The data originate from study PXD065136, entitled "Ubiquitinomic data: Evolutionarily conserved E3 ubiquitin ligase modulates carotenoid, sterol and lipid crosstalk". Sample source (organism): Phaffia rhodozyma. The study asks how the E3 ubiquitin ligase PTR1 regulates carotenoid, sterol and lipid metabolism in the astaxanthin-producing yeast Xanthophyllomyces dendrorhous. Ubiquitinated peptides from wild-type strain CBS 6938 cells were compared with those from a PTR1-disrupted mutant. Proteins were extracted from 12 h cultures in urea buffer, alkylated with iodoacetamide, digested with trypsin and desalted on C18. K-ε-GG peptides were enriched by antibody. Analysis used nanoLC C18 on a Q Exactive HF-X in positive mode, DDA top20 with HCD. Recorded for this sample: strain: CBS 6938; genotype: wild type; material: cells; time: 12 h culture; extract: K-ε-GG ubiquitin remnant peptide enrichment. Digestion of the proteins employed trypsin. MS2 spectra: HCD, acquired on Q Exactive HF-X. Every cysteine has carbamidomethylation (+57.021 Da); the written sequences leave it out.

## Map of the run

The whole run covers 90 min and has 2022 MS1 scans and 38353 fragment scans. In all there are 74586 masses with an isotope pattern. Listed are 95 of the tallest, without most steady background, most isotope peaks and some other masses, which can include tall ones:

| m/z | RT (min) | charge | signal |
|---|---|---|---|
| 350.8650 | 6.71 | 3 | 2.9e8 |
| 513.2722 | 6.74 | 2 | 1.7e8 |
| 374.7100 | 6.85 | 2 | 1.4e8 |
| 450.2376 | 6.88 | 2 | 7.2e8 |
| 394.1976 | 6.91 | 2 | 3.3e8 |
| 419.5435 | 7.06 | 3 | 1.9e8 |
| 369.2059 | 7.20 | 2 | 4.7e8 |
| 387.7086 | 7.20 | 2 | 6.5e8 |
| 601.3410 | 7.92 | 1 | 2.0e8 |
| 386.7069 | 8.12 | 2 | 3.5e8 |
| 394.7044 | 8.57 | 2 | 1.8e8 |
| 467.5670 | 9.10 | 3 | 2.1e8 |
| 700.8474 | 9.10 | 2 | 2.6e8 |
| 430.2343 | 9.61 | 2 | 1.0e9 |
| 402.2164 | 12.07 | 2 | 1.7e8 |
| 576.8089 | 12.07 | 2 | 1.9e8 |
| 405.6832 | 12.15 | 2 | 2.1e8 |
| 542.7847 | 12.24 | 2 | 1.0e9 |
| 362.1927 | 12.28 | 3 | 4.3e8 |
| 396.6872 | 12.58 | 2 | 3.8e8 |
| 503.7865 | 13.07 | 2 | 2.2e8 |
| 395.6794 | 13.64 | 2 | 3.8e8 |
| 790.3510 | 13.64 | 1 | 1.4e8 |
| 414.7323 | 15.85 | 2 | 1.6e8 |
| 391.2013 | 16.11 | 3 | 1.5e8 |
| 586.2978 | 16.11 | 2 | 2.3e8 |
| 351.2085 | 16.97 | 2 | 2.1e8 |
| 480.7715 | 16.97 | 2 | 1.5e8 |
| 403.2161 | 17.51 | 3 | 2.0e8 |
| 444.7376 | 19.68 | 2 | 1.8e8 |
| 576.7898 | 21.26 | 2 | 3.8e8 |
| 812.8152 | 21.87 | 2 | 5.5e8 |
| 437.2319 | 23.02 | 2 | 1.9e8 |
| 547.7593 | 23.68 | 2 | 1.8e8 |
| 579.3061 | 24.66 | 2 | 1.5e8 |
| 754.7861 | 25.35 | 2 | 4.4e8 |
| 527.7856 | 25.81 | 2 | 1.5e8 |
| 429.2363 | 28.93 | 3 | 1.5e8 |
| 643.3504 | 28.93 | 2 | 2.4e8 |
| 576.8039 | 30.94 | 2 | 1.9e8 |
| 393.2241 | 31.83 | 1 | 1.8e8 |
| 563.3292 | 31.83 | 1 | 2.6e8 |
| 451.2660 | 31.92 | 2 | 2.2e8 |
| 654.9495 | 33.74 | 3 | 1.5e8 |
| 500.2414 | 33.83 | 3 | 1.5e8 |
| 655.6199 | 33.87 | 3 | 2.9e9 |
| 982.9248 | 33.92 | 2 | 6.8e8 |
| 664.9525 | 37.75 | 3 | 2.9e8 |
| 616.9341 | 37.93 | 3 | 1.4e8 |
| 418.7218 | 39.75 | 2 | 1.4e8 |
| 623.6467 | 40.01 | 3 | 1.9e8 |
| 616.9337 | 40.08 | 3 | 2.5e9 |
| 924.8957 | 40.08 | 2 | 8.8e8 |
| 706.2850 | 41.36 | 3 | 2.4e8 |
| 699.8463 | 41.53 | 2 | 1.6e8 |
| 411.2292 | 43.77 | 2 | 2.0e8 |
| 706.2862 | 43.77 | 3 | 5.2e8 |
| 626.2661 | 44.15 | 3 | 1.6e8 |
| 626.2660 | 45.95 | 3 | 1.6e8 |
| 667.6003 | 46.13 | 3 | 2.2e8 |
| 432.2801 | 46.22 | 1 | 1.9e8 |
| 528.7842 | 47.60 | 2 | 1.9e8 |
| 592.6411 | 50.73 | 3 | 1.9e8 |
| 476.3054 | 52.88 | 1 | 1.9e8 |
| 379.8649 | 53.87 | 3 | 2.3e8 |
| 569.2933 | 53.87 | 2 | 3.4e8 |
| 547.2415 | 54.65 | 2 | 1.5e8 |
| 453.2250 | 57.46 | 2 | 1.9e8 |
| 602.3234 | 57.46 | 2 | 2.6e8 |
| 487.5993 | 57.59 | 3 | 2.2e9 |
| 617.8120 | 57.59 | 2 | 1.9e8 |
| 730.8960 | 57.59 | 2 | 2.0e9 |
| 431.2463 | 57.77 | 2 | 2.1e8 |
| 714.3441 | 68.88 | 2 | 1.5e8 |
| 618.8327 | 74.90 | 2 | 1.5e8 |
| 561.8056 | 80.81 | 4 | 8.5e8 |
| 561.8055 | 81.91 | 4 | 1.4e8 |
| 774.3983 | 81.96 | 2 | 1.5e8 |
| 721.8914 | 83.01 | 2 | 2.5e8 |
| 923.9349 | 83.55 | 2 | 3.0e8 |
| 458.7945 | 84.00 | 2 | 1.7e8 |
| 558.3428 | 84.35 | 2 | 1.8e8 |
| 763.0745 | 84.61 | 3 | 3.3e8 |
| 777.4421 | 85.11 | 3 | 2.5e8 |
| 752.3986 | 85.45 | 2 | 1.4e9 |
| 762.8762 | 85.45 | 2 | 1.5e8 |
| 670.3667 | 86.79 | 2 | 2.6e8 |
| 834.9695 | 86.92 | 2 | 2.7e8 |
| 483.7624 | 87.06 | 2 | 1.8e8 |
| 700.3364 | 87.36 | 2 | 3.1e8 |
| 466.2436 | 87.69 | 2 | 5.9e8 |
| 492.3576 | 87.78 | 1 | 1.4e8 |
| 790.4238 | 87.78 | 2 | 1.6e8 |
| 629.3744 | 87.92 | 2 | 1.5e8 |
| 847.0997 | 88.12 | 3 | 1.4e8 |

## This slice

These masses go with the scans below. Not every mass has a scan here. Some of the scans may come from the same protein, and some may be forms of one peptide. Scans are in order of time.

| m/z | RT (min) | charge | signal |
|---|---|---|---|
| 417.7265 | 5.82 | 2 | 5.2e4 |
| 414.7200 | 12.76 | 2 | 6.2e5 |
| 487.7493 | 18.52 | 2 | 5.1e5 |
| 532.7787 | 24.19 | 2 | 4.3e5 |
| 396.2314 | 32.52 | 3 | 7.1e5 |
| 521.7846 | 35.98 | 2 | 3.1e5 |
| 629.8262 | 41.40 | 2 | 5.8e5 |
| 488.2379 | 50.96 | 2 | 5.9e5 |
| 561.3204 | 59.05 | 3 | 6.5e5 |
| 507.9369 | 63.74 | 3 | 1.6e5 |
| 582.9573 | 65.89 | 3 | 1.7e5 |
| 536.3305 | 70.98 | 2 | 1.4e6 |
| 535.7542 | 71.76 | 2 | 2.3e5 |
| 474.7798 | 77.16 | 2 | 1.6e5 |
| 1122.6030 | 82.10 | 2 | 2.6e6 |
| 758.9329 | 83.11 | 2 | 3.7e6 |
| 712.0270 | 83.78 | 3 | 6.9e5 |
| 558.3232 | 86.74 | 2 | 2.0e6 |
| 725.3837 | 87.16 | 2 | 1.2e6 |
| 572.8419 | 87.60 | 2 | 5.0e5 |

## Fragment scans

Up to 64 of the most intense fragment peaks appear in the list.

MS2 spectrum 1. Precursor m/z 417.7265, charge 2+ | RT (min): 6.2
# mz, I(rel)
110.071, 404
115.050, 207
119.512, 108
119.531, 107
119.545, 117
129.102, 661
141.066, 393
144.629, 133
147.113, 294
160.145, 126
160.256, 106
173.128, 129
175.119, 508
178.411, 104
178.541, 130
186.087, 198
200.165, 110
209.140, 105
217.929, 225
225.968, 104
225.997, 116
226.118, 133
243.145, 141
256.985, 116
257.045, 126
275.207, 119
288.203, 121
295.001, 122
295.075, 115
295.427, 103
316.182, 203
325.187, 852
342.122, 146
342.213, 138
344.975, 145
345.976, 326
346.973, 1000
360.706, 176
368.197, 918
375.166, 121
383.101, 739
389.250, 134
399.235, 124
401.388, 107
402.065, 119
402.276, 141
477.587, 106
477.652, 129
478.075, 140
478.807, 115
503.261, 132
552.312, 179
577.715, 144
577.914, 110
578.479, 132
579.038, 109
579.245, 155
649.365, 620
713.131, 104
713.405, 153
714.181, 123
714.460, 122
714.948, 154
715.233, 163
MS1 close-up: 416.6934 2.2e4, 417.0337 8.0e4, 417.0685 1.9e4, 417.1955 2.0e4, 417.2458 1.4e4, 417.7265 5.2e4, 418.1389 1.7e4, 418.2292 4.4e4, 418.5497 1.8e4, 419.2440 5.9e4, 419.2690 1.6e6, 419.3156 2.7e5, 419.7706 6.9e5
Suggested sequence: unassigned

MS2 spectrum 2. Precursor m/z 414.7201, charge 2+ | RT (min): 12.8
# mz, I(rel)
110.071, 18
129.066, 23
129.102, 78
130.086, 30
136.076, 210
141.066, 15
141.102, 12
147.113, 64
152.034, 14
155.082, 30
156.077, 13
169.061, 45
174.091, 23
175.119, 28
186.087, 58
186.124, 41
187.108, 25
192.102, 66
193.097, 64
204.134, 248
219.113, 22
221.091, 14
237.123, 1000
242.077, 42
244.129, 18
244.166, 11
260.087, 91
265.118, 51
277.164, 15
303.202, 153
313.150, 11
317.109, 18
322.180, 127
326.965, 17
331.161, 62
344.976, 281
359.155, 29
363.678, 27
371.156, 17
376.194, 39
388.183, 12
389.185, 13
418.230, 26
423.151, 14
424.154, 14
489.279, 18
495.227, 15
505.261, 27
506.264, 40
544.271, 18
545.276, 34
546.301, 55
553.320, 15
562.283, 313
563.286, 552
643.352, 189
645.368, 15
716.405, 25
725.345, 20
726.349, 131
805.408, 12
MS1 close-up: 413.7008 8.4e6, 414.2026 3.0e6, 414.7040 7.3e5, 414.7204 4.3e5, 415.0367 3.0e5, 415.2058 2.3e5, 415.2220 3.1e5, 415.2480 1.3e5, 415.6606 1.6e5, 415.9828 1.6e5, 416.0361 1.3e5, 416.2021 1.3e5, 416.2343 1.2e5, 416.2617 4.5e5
Suggested sequence: GQPGLGGSR
Confidence: high, 90%
Peak annotations:
169.061,b2-NH3
175.119,y1
186.087,b2
322.180,y7^2
376.194,y4
489.279,y5
546.301,y6
643.352,y7
Another precursor seems to contribute: TYGSDVGK [z=2] - y1 147.113, y2 204.134, b2 265.118, y3 303.202, y4 418.230, y5 505.261, y6 562.283, y7 725.345

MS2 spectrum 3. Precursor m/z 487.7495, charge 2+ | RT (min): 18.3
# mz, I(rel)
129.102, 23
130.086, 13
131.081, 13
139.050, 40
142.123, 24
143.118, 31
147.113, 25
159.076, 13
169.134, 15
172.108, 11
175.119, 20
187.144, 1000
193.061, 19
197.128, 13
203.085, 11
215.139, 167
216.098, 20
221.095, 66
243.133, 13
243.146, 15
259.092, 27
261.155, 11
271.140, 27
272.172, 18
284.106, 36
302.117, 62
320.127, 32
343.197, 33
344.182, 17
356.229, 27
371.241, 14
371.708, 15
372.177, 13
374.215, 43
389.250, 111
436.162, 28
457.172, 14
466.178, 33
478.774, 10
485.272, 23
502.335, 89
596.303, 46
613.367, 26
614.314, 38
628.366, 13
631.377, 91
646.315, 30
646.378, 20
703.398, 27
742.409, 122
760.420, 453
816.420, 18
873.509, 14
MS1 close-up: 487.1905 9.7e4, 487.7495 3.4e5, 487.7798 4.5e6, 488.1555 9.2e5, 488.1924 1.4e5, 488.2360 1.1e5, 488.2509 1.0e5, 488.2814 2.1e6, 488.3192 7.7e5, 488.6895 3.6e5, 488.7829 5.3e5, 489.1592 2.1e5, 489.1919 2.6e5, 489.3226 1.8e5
Suggested sequence: SAGLSTGEPR
Confidence: high, 90%
Peak annotations:
131.081,a2
159.076,b2
175.119,y1
216.098,b3
271.140,y5-H2O^2
272.172,y2
646.315,y6
816.420,y8

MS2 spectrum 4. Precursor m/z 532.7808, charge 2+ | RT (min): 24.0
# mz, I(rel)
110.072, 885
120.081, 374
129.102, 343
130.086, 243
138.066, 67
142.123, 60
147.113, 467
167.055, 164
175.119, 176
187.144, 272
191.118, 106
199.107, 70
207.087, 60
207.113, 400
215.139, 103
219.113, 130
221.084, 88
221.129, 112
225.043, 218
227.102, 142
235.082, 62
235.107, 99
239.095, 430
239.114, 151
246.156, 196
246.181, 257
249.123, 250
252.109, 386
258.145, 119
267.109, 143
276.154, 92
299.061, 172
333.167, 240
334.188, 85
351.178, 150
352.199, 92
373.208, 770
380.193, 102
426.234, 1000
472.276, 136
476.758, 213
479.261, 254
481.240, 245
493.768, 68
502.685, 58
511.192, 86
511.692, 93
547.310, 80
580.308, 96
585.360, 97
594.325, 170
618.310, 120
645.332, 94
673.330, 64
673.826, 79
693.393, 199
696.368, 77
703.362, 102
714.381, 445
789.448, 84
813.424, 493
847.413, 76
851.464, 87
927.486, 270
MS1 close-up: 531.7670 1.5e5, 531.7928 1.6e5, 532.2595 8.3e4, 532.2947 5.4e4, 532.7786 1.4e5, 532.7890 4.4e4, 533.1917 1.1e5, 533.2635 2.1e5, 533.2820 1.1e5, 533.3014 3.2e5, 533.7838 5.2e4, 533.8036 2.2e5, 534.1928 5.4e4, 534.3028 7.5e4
Suggested sequence: HNVPEIEAR
Confidence: high, 90%
Peak annotations:
110.072,imm. H
175.119,y1
235.082,b2-NH3
246.156,y2
252.109,b2
333.167,b3-H2O
351.178,b3
673.330,b6-NH3
696.368,y6-H2O
714.381,y6
927.486,y8

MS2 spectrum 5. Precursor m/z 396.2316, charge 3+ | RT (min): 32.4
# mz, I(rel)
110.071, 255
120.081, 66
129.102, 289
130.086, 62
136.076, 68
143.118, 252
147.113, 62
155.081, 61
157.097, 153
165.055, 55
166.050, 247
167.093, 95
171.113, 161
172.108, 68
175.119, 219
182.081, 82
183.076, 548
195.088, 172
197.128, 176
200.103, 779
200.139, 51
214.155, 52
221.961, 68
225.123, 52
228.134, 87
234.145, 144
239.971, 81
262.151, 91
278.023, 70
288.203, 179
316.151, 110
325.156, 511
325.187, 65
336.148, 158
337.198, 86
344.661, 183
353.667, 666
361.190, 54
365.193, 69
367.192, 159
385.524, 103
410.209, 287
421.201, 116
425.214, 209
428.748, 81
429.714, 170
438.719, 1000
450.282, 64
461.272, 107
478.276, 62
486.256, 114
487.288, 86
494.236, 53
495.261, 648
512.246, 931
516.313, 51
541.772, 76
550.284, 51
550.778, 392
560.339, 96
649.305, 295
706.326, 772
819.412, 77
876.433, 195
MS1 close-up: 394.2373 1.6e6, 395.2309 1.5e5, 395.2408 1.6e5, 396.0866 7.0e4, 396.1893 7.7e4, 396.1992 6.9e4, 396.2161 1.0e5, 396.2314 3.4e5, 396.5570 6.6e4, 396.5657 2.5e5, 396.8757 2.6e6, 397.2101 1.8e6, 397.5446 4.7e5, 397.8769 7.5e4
Suggested sequence: VGVEK(+114.04)VNLSK
Confidence: high, 90%
Peak annotations:
129.102,a2
130.086,y1-NH3
147.113,y1
157.097,b2
234.145,y2
461.272,y4
560.339,y5

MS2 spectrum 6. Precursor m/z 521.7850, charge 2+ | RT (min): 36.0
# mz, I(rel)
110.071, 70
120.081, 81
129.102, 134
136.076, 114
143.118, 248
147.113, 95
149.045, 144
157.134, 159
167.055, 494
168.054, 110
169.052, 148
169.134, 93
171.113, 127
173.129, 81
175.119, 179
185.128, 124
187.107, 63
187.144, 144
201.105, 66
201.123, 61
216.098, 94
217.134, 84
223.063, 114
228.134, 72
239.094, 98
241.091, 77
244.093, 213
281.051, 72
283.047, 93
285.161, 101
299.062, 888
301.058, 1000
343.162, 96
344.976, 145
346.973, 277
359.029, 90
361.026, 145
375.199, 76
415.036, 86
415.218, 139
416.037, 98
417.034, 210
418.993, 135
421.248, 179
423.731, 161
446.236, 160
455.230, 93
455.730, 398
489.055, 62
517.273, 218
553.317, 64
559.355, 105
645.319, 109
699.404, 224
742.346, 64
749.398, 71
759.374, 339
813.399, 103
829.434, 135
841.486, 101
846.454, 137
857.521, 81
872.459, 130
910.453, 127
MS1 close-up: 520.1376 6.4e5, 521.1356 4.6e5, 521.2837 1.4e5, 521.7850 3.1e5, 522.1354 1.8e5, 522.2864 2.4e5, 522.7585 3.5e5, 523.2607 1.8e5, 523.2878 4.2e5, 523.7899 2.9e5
Suggested sequence: GIINQAAAER
Confidence: very high, 99%
Peak annotations:
143.118,a2
171.113,b2
175.119,y1
375.199,y3
446.236,y4
517.273,y5
742.346,y7-NH3
759.374,y7
872.459,y8

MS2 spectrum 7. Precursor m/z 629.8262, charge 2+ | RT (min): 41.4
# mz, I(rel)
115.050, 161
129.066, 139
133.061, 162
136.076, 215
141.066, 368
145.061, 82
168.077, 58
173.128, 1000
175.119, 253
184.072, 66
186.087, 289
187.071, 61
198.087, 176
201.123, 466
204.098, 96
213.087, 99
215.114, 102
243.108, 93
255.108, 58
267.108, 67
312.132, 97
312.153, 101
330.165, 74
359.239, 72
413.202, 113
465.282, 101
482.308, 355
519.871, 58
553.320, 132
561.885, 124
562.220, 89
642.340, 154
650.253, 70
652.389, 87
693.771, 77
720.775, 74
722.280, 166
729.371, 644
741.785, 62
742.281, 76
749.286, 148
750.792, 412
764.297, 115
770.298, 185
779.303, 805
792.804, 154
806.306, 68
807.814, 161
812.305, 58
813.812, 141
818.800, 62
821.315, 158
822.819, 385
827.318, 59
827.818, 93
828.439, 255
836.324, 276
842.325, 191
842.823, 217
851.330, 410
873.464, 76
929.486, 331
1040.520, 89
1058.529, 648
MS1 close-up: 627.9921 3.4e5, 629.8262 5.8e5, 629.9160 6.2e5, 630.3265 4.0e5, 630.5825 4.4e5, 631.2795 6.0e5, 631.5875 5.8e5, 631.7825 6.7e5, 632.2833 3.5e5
Suggested sequence: TVETVSCPPIR
Confidence: very high, 99%
Peak annotations:
173.128,a2
175.119,y1
201.123,b2
312.153,b3-H2O
330.165,b3
413.202,b4-H2O
465.282,y4-NH3
482.308,y4
642.340,y5
729.371,y6
828.439,y7
929.486,y8
1040.520,y9-H2O
1058.529,y9

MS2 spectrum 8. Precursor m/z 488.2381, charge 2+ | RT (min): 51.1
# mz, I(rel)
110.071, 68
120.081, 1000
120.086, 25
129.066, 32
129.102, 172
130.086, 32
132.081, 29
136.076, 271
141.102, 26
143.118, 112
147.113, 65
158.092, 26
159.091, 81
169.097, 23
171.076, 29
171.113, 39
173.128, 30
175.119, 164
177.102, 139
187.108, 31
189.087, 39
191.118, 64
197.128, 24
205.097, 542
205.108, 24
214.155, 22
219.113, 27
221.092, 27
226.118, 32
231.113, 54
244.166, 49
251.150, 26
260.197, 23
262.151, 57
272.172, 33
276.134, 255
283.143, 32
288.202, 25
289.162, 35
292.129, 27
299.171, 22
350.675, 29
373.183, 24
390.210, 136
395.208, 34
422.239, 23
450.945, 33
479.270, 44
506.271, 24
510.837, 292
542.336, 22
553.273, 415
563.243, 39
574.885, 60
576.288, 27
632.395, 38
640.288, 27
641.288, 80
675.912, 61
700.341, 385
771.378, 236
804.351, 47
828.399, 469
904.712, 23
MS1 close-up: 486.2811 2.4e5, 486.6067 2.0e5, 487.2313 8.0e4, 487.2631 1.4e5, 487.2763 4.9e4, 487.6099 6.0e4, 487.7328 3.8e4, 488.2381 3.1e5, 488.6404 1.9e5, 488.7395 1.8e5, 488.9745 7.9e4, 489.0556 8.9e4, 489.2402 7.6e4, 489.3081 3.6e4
Suggested sequence: FGAFYQSR
Confidence: very high, 99%
Peak annotations:
120.081,imm. F
129.066,internal GA
136.076,imm. Y
158.092,y1-NH3
175.119,y1
177.102,a2
191.118,internal AF-CO
205.097,b2
219.113,internal AF
262.151,y2
276.134,b3
292.129,internal YQ
350.675,y5^2
373.183,y3-NH3
390.210,y3
553.273,y4
700.341,y5
771.378,y6
828.399,y7

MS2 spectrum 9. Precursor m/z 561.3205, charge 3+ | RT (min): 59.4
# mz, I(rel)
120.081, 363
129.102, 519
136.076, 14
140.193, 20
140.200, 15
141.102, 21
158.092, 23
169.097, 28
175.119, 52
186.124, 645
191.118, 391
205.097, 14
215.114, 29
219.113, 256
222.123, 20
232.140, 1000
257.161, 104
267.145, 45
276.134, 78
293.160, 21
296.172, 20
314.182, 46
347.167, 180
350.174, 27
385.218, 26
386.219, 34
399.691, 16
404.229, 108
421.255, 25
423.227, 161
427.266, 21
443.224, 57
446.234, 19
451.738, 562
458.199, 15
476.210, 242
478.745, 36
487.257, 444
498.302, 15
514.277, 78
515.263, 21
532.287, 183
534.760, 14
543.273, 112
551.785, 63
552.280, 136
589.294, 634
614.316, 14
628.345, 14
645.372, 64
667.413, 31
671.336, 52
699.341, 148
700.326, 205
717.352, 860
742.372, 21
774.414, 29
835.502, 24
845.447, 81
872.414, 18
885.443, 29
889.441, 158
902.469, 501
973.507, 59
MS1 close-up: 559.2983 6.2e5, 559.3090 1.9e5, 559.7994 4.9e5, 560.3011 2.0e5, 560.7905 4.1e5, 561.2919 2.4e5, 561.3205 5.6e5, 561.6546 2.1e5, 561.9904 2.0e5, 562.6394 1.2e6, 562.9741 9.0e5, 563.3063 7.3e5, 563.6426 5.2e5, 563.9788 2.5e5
Suggested sequence: KVDRAGPVGATLAGGPGR as its M+3 isotope
Confidence: low, 45%
Peak annotations:
158.092,y1-NH3
175.119,y1
215.114,y2-NH3
222.123,y5^2
232.140,y2
314.182,b6^2
386.219,y4
514.277,y6

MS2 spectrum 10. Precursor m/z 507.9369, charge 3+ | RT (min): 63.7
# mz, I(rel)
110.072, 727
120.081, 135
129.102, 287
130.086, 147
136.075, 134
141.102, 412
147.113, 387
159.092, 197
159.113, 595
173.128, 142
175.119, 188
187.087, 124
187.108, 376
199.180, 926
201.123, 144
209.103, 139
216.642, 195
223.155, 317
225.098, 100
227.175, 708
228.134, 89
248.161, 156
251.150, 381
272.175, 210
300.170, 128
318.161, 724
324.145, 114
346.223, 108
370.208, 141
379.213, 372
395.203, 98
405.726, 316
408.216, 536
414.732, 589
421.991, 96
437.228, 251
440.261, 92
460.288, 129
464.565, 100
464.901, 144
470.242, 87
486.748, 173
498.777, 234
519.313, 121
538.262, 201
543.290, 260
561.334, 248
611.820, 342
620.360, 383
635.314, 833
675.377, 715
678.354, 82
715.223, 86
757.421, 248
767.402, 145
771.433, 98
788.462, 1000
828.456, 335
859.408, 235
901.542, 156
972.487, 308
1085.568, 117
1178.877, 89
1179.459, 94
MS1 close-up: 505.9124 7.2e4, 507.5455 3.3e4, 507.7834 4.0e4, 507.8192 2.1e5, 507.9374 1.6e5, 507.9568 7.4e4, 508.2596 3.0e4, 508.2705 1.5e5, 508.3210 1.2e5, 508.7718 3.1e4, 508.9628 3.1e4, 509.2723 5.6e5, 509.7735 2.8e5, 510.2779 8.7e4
Suggested sequence: LWHLLSHPEYAR
Confidence: very high, 99%
Peak annotations:
110.072,imm. H
136.075,imm. Y
159.092,imm. W
175.119,y1
272.175,a2
300.170,b2
318.161,y5^2
408.216,y10^3
437.228,b3
470.242,y11^3
486.748,y8^2
538.262,y4
543.290,y9^2
611.820,y10^2
635.314,y5
859.408,y7
972.487,y8
1085.568,y9
Another precursor seems to contribute: ILLNTATLR [z=2] - b2 227.175, y4 460.288, y5 561.334, y6 675.377, y7 788.462, y8 901.542

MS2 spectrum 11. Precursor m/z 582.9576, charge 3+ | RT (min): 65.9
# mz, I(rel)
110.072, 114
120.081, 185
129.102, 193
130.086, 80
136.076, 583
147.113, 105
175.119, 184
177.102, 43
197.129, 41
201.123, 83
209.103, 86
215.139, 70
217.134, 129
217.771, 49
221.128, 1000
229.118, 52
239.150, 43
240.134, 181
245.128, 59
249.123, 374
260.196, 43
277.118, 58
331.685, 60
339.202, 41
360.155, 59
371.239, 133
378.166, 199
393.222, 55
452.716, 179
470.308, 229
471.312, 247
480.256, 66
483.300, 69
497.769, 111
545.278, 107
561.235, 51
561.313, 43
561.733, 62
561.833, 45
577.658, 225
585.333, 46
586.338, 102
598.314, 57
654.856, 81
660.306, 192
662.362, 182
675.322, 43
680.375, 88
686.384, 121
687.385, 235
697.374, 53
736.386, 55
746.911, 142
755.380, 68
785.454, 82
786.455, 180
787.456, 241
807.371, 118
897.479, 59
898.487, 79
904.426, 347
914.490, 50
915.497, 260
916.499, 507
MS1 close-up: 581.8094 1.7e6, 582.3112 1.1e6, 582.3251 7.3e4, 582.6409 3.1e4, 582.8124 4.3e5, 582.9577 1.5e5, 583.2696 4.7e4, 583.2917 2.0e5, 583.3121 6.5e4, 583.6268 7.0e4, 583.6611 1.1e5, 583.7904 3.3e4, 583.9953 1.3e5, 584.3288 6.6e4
Suggested sequence: HALASVTYPFDNAANR
Confidence: very high, 99%
Peak annotations:
110.072,imm. H
120.081,imm. F
136.076,imm. Y
175.119,y1
209.103,b2
331.685,b7-H2O^2
360.155,internal PFD
393.222,b4
452.716,y8^2
480.256,b5
545.278,y5
561.313,b6-H2O
660.306,y6
662.362,b7-H2O
680.375,b7
807.371,y7
904.426,y8
Another precursor seems to contribute: TFEVTDVPVR [z=2] - b2 249.123, y3 371.239, b3 378.166, y4 470.308, y5 585.333, y6 686.384, y7 785.454, y8 914.490

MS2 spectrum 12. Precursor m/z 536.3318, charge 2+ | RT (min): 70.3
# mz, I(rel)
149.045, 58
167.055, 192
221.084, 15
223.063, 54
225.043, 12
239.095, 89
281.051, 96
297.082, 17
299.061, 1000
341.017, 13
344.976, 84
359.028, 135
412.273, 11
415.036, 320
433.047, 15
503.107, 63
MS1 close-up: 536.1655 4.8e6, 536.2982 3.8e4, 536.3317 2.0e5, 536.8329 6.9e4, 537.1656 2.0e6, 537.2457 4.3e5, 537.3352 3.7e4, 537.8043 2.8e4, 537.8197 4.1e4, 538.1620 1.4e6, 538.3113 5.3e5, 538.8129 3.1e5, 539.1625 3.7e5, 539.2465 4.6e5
Suggested sequence: FTHLLLLSK
Confidence: low, 60%
Peak annotations:
412.273,y7^2

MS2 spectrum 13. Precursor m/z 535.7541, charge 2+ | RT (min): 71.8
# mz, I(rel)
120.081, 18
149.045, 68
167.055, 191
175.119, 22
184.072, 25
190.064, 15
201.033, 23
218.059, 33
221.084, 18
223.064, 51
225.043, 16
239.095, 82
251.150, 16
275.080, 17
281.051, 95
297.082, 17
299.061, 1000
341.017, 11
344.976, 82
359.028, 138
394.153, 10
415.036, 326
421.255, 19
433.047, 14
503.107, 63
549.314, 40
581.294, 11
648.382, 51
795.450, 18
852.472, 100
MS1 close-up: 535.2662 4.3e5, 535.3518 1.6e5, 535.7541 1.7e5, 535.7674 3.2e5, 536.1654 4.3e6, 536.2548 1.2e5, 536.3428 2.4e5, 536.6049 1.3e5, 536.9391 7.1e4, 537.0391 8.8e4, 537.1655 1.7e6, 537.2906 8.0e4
Suggested sequence: GGMMLFEASK
Confidence: low, 60%
Peak annotations:
120.081,imm. F
581.294,y5
Another precursor seems to contribute: GCGFVQFVR [z=2] - y1 175.119, b2 218.059, b3 275.080, y3 421.255, y4 549.314, y5 648.382, y6 795.450, y7 852.472

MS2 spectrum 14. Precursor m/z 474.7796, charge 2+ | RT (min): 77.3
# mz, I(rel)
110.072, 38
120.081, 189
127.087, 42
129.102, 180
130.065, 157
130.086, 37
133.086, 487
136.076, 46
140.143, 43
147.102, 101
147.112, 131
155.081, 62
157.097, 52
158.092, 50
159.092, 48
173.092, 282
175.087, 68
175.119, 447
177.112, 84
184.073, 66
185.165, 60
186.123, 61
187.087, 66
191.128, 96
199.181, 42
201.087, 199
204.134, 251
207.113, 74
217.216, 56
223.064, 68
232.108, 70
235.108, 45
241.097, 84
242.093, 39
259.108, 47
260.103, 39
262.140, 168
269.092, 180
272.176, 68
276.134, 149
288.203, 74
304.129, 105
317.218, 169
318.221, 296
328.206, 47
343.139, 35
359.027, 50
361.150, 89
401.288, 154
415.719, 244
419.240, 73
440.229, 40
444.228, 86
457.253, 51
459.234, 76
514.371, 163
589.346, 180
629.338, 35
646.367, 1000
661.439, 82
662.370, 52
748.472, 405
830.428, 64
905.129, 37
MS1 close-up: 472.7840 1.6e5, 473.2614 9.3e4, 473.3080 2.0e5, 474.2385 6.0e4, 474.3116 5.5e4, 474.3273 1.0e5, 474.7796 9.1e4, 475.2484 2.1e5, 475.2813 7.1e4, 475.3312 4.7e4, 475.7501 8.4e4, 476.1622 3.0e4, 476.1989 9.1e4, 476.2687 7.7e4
Suggested sequence: AESFIILR
Confidence: very high, 99%
Peak annotations:
120.081,imm. F
158.092,y1-NH3
173.092,a2
175.119,y1
201.087,b2
288.203,y2
401.288,y3
514.371,y4
661.439,y5
748.472,y6

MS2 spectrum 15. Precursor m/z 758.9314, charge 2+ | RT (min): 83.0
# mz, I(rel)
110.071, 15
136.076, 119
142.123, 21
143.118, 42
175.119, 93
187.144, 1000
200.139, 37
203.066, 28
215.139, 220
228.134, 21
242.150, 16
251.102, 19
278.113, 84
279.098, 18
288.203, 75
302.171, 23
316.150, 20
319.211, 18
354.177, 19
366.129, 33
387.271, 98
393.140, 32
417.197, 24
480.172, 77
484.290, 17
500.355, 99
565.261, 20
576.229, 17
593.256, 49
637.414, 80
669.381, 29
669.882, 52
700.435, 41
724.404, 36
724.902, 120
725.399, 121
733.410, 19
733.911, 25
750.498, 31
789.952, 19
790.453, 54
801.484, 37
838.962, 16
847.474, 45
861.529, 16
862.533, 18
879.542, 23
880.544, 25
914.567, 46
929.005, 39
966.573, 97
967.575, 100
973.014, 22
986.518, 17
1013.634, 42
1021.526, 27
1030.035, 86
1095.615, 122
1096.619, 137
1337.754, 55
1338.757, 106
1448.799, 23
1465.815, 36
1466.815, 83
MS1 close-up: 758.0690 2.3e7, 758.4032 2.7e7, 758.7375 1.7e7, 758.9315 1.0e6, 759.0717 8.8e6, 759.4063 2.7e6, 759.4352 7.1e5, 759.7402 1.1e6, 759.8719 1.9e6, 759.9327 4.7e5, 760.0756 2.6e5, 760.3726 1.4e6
Suggested sequence: TSSEVVLTPLTITR
Confidence: high, 90%
Peak annotations:
175.119,y1
700.435,y6
801.484,y7
914.567,y8
1013.634,y9

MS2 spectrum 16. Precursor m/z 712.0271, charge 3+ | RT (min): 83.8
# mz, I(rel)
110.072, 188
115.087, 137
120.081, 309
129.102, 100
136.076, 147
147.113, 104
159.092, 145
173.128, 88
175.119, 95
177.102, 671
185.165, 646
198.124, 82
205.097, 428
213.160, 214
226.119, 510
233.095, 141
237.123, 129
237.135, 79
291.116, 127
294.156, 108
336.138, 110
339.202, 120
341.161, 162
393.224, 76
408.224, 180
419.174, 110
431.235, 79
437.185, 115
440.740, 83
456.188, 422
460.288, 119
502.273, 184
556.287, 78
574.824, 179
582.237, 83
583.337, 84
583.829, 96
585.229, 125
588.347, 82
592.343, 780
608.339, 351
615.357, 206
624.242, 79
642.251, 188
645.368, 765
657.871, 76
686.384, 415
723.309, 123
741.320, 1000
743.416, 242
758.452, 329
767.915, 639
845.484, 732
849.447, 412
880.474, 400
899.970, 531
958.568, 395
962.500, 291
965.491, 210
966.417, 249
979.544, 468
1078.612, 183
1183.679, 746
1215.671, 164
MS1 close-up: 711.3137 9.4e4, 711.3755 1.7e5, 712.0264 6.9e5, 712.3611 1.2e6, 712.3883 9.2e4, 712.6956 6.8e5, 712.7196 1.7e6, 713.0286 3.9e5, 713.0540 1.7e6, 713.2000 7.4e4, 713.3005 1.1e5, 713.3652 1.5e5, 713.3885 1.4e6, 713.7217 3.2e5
Suggested sequence: GFMTYYGVHVVHQLAQAGR
Confidence: very high, 99%
Peak annotations:
110.072,imm. H
120.081,imm. F
136.076,imm. Y
175.119,y1
177.102,a2
205.097,b2
233.095,internal MT
237.135,internal VH
294.156,internal GVH
336.138,b3
393.224,internal GVHV
419.174,b4-H2O
431.235,y4
437.185,b4
440.740,y8^2
502.273,y5
582.237,b5-H2O
608.339,y11^2
615.357,y6
657.871,y12^2
686.384,y13^2
743.416,y7
767.915,y14^2
849.447,y15^2
880.474,y8
899.970,y16^2
965.491,y17^2
979.544,y9
1078.612,y10
1215.671,y11

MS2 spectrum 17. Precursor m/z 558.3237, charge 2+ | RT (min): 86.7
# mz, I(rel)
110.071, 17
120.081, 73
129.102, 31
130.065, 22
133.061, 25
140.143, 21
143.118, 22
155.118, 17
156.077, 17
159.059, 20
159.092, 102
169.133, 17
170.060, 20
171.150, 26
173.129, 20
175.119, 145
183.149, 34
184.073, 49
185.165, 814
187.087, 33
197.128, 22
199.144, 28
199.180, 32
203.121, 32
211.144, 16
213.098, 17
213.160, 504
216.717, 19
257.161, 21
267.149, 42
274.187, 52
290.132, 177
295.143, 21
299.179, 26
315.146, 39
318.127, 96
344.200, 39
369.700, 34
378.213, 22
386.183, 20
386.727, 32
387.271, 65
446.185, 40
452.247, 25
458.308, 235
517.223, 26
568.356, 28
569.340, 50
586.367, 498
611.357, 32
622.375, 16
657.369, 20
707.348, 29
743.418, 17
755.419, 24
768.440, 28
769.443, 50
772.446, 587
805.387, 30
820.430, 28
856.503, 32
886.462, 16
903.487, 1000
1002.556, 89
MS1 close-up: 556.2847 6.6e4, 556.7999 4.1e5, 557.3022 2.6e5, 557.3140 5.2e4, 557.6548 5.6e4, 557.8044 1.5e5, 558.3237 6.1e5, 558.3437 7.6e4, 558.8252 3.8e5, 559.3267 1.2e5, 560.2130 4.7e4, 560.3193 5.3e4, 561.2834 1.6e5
Suggested sequence: LVMWQALVR
Confidence: very high, 99%
Peak annotations:
159.092,imm. W
175.119,y1
185.165,a2
213.160,b2
257.161,y2-NH3
274.187,y2
290.132,internal MW-CO
315.146,internal WQ
318.127,internal MW
344.200,b3
378.213,y6-NH3^2
386.183,internal WQA
386.727,y6^2
387.271,y3
446.185,internal MWQ
452.247,y7^2
458.308,y4
517.223,internal MWQA
569.340,y5-NH3
586.367,y5
755.419,y6-NH3
772.446,y6
886.462,y7-NH3
903.487,y7
1002.556,y8

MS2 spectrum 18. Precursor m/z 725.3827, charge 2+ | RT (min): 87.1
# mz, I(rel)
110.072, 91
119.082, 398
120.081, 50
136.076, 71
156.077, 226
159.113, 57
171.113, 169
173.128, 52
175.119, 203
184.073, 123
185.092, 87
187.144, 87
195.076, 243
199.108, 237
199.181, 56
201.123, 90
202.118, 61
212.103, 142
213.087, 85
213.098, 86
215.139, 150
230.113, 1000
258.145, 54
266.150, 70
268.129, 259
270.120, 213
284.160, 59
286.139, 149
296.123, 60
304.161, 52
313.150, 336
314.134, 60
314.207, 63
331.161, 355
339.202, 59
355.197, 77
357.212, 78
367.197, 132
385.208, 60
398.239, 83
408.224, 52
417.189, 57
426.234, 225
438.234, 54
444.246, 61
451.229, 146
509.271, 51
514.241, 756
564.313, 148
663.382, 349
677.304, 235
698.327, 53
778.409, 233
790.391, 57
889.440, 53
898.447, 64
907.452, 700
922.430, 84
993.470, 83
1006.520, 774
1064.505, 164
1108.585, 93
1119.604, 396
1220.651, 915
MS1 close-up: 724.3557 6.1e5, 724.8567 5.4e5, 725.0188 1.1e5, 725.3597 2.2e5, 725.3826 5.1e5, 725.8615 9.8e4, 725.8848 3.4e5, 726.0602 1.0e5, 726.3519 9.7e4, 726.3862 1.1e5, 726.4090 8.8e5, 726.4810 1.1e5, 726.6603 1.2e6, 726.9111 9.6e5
Suggested sequence: TQTLVEDVLFER
Confidence: very high, 99%
Peak annotations:
120.081,imm. F
175.119,y1
187.144,internal TL-CO
202.118,a2
212.103,b2-H2O
213.087,b2-NH3
215.139,internal TL
230.113,b2
304.161,y2
313.150,b3-H2O
314.134,b3-NH3
314.207,internal TLV
331.161,b3
426.234,b4-H2O
444.246,b4
451.229,y3
564.313,y4
663.382,y5
778.409,y6
889.440,y7-H2O
907.452,y7
1006.520,y8
1119.604,y9
1220.651,y10

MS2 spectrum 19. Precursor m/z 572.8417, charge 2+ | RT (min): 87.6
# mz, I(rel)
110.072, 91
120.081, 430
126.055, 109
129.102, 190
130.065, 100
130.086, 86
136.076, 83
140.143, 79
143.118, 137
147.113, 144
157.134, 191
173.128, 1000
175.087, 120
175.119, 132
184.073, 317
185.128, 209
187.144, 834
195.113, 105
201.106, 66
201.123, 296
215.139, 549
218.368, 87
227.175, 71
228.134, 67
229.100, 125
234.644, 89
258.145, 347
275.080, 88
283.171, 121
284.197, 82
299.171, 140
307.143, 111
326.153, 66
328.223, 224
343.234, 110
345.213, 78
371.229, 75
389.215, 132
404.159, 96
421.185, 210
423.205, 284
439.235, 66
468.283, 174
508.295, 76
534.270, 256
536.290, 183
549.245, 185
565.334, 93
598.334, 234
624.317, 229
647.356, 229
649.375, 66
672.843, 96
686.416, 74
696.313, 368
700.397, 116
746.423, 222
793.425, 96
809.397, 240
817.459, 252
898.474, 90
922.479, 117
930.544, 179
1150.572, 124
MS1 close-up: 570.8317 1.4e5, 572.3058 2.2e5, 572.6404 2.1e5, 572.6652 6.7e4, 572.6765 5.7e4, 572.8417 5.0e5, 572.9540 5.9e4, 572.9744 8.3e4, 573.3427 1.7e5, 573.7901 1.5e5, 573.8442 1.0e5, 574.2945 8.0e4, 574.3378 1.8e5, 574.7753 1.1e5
Suggested sequence: TLLAVILNCK
Confidence: very high, 99%
Peak annotations:
129.102,y1-H2O
130.086,y1-NH3
147.113,y1
187.144,a2
215.139,b2
284.197,internal LAV
307.143,y2
328.223,b3
404.159,y3-NH3
421.185,y3
534.270,y4
647.356,y5
746.423,y6
817.459,y7
930.544,y8

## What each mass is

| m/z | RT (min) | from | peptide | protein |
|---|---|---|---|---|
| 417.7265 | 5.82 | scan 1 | no label | - |
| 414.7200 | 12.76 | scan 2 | GQPGLGGSR | Uncharacterized protein (A0A0F7SE86) |
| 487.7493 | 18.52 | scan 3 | SAGLSTGEPR | Uncharacterized protein (A0A0F7SE86) |
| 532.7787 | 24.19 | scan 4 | HNVPEIEAR | Actin-related protein 2/3 complex subunit 4 (A0A0F7SFZ3) |
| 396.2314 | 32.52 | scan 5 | VGVEK(+114.04)VNLSK | Uncharacterized protein (A0A0F7SE86) |
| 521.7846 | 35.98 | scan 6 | GIINQAAAER | Uncharacterized protein (A0A0F7SIW1) |
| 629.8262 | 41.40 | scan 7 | TVETVSCPPIR | Uncharacterized protein (A0A0F7SIW1) |
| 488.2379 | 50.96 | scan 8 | FGAFYQSR | Uncharacterized protein (A0A0F7SIW1) |
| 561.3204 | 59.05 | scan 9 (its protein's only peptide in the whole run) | KVDRAGPVGATLAGGPGR as its M+3 isotope (only a guess) | Heat shock transcription factor (A0A0F7SF12), if the peptide is right (rests on one peptide) |
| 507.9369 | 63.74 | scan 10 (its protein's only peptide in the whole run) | LWHLLSHPEYAR | Heat shock transcription factor (A0A0F7SF12) (rests on one peptide) |
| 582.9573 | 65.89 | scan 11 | HALASVTYPFDNAANR | Protein BCP1 (A0A0F7SRN6) |
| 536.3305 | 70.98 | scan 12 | FTHLLLLSK (uncertain) | Protein BCP1 (A0A0F7SRN6), if the peptide is right |
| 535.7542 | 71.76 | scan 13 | GGMMLFEASK (uncertain) | Protein BCP1 (A0A0F7SRN6), if the peptide is right |
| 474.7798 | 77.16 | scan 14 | AESFIILR | Actin-related protein 2/3 complex subunit 4 (A0A0F7SFZ3) |
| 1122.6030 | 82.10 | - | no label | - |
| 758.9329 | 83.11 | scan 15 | TSSEVVLTPLTITR | Actin-related protein 2/3 complex subunit 4 (A0A0F7SFZ3) |
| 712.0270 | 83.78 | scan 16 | GFMTYYGVHVVHQLAQAGR | Nucleus protein (A0A0F7SQJ2) |
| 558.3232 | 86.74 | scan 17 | LVMWQALVR | Uncharacterized protein (A0A0F7SIW1) |
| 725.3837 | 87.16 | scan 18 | TQTLVEDVLFER | Uncharacterized protein (A0A0F7SIW1) |
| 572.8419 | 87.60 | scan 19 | TLLAVILNCK | Nucleus protein (A0A0F7SQJ2) |

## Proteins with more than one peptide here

- Scans 2, 3 and 5: 3 peptides of Uncharacterized protein (A0A0F7SE86, Phaffia rhodozyma). These scans cover residues 94-102, 178-187 and 228-237 of its 248 residues.
- Scans 4, 14 and 15: 3 peptides of Actin-related protein 2/3 complex subunit 4 (A0A0F7SFZ3, Phaffia rhodozyma). These scans cover residues 33-55 and 98-105 of its 169 residues.
- Scans 6, 7, 8, 17 and 18: 5 peptides of Uncharacterized protein (A0A0F7SIW1, Phaffia rhodozyma). These scans cover residues 45-54, 122-129, 184-194, 238-246 and 268-279 of its 314 residues.
- Scans 16 and 19: 2 peptides of Nucleus protein (A0A0F7SQJ2, Phaffia rhodozyma). These scans cover residues 832-860 of its 1168 residues.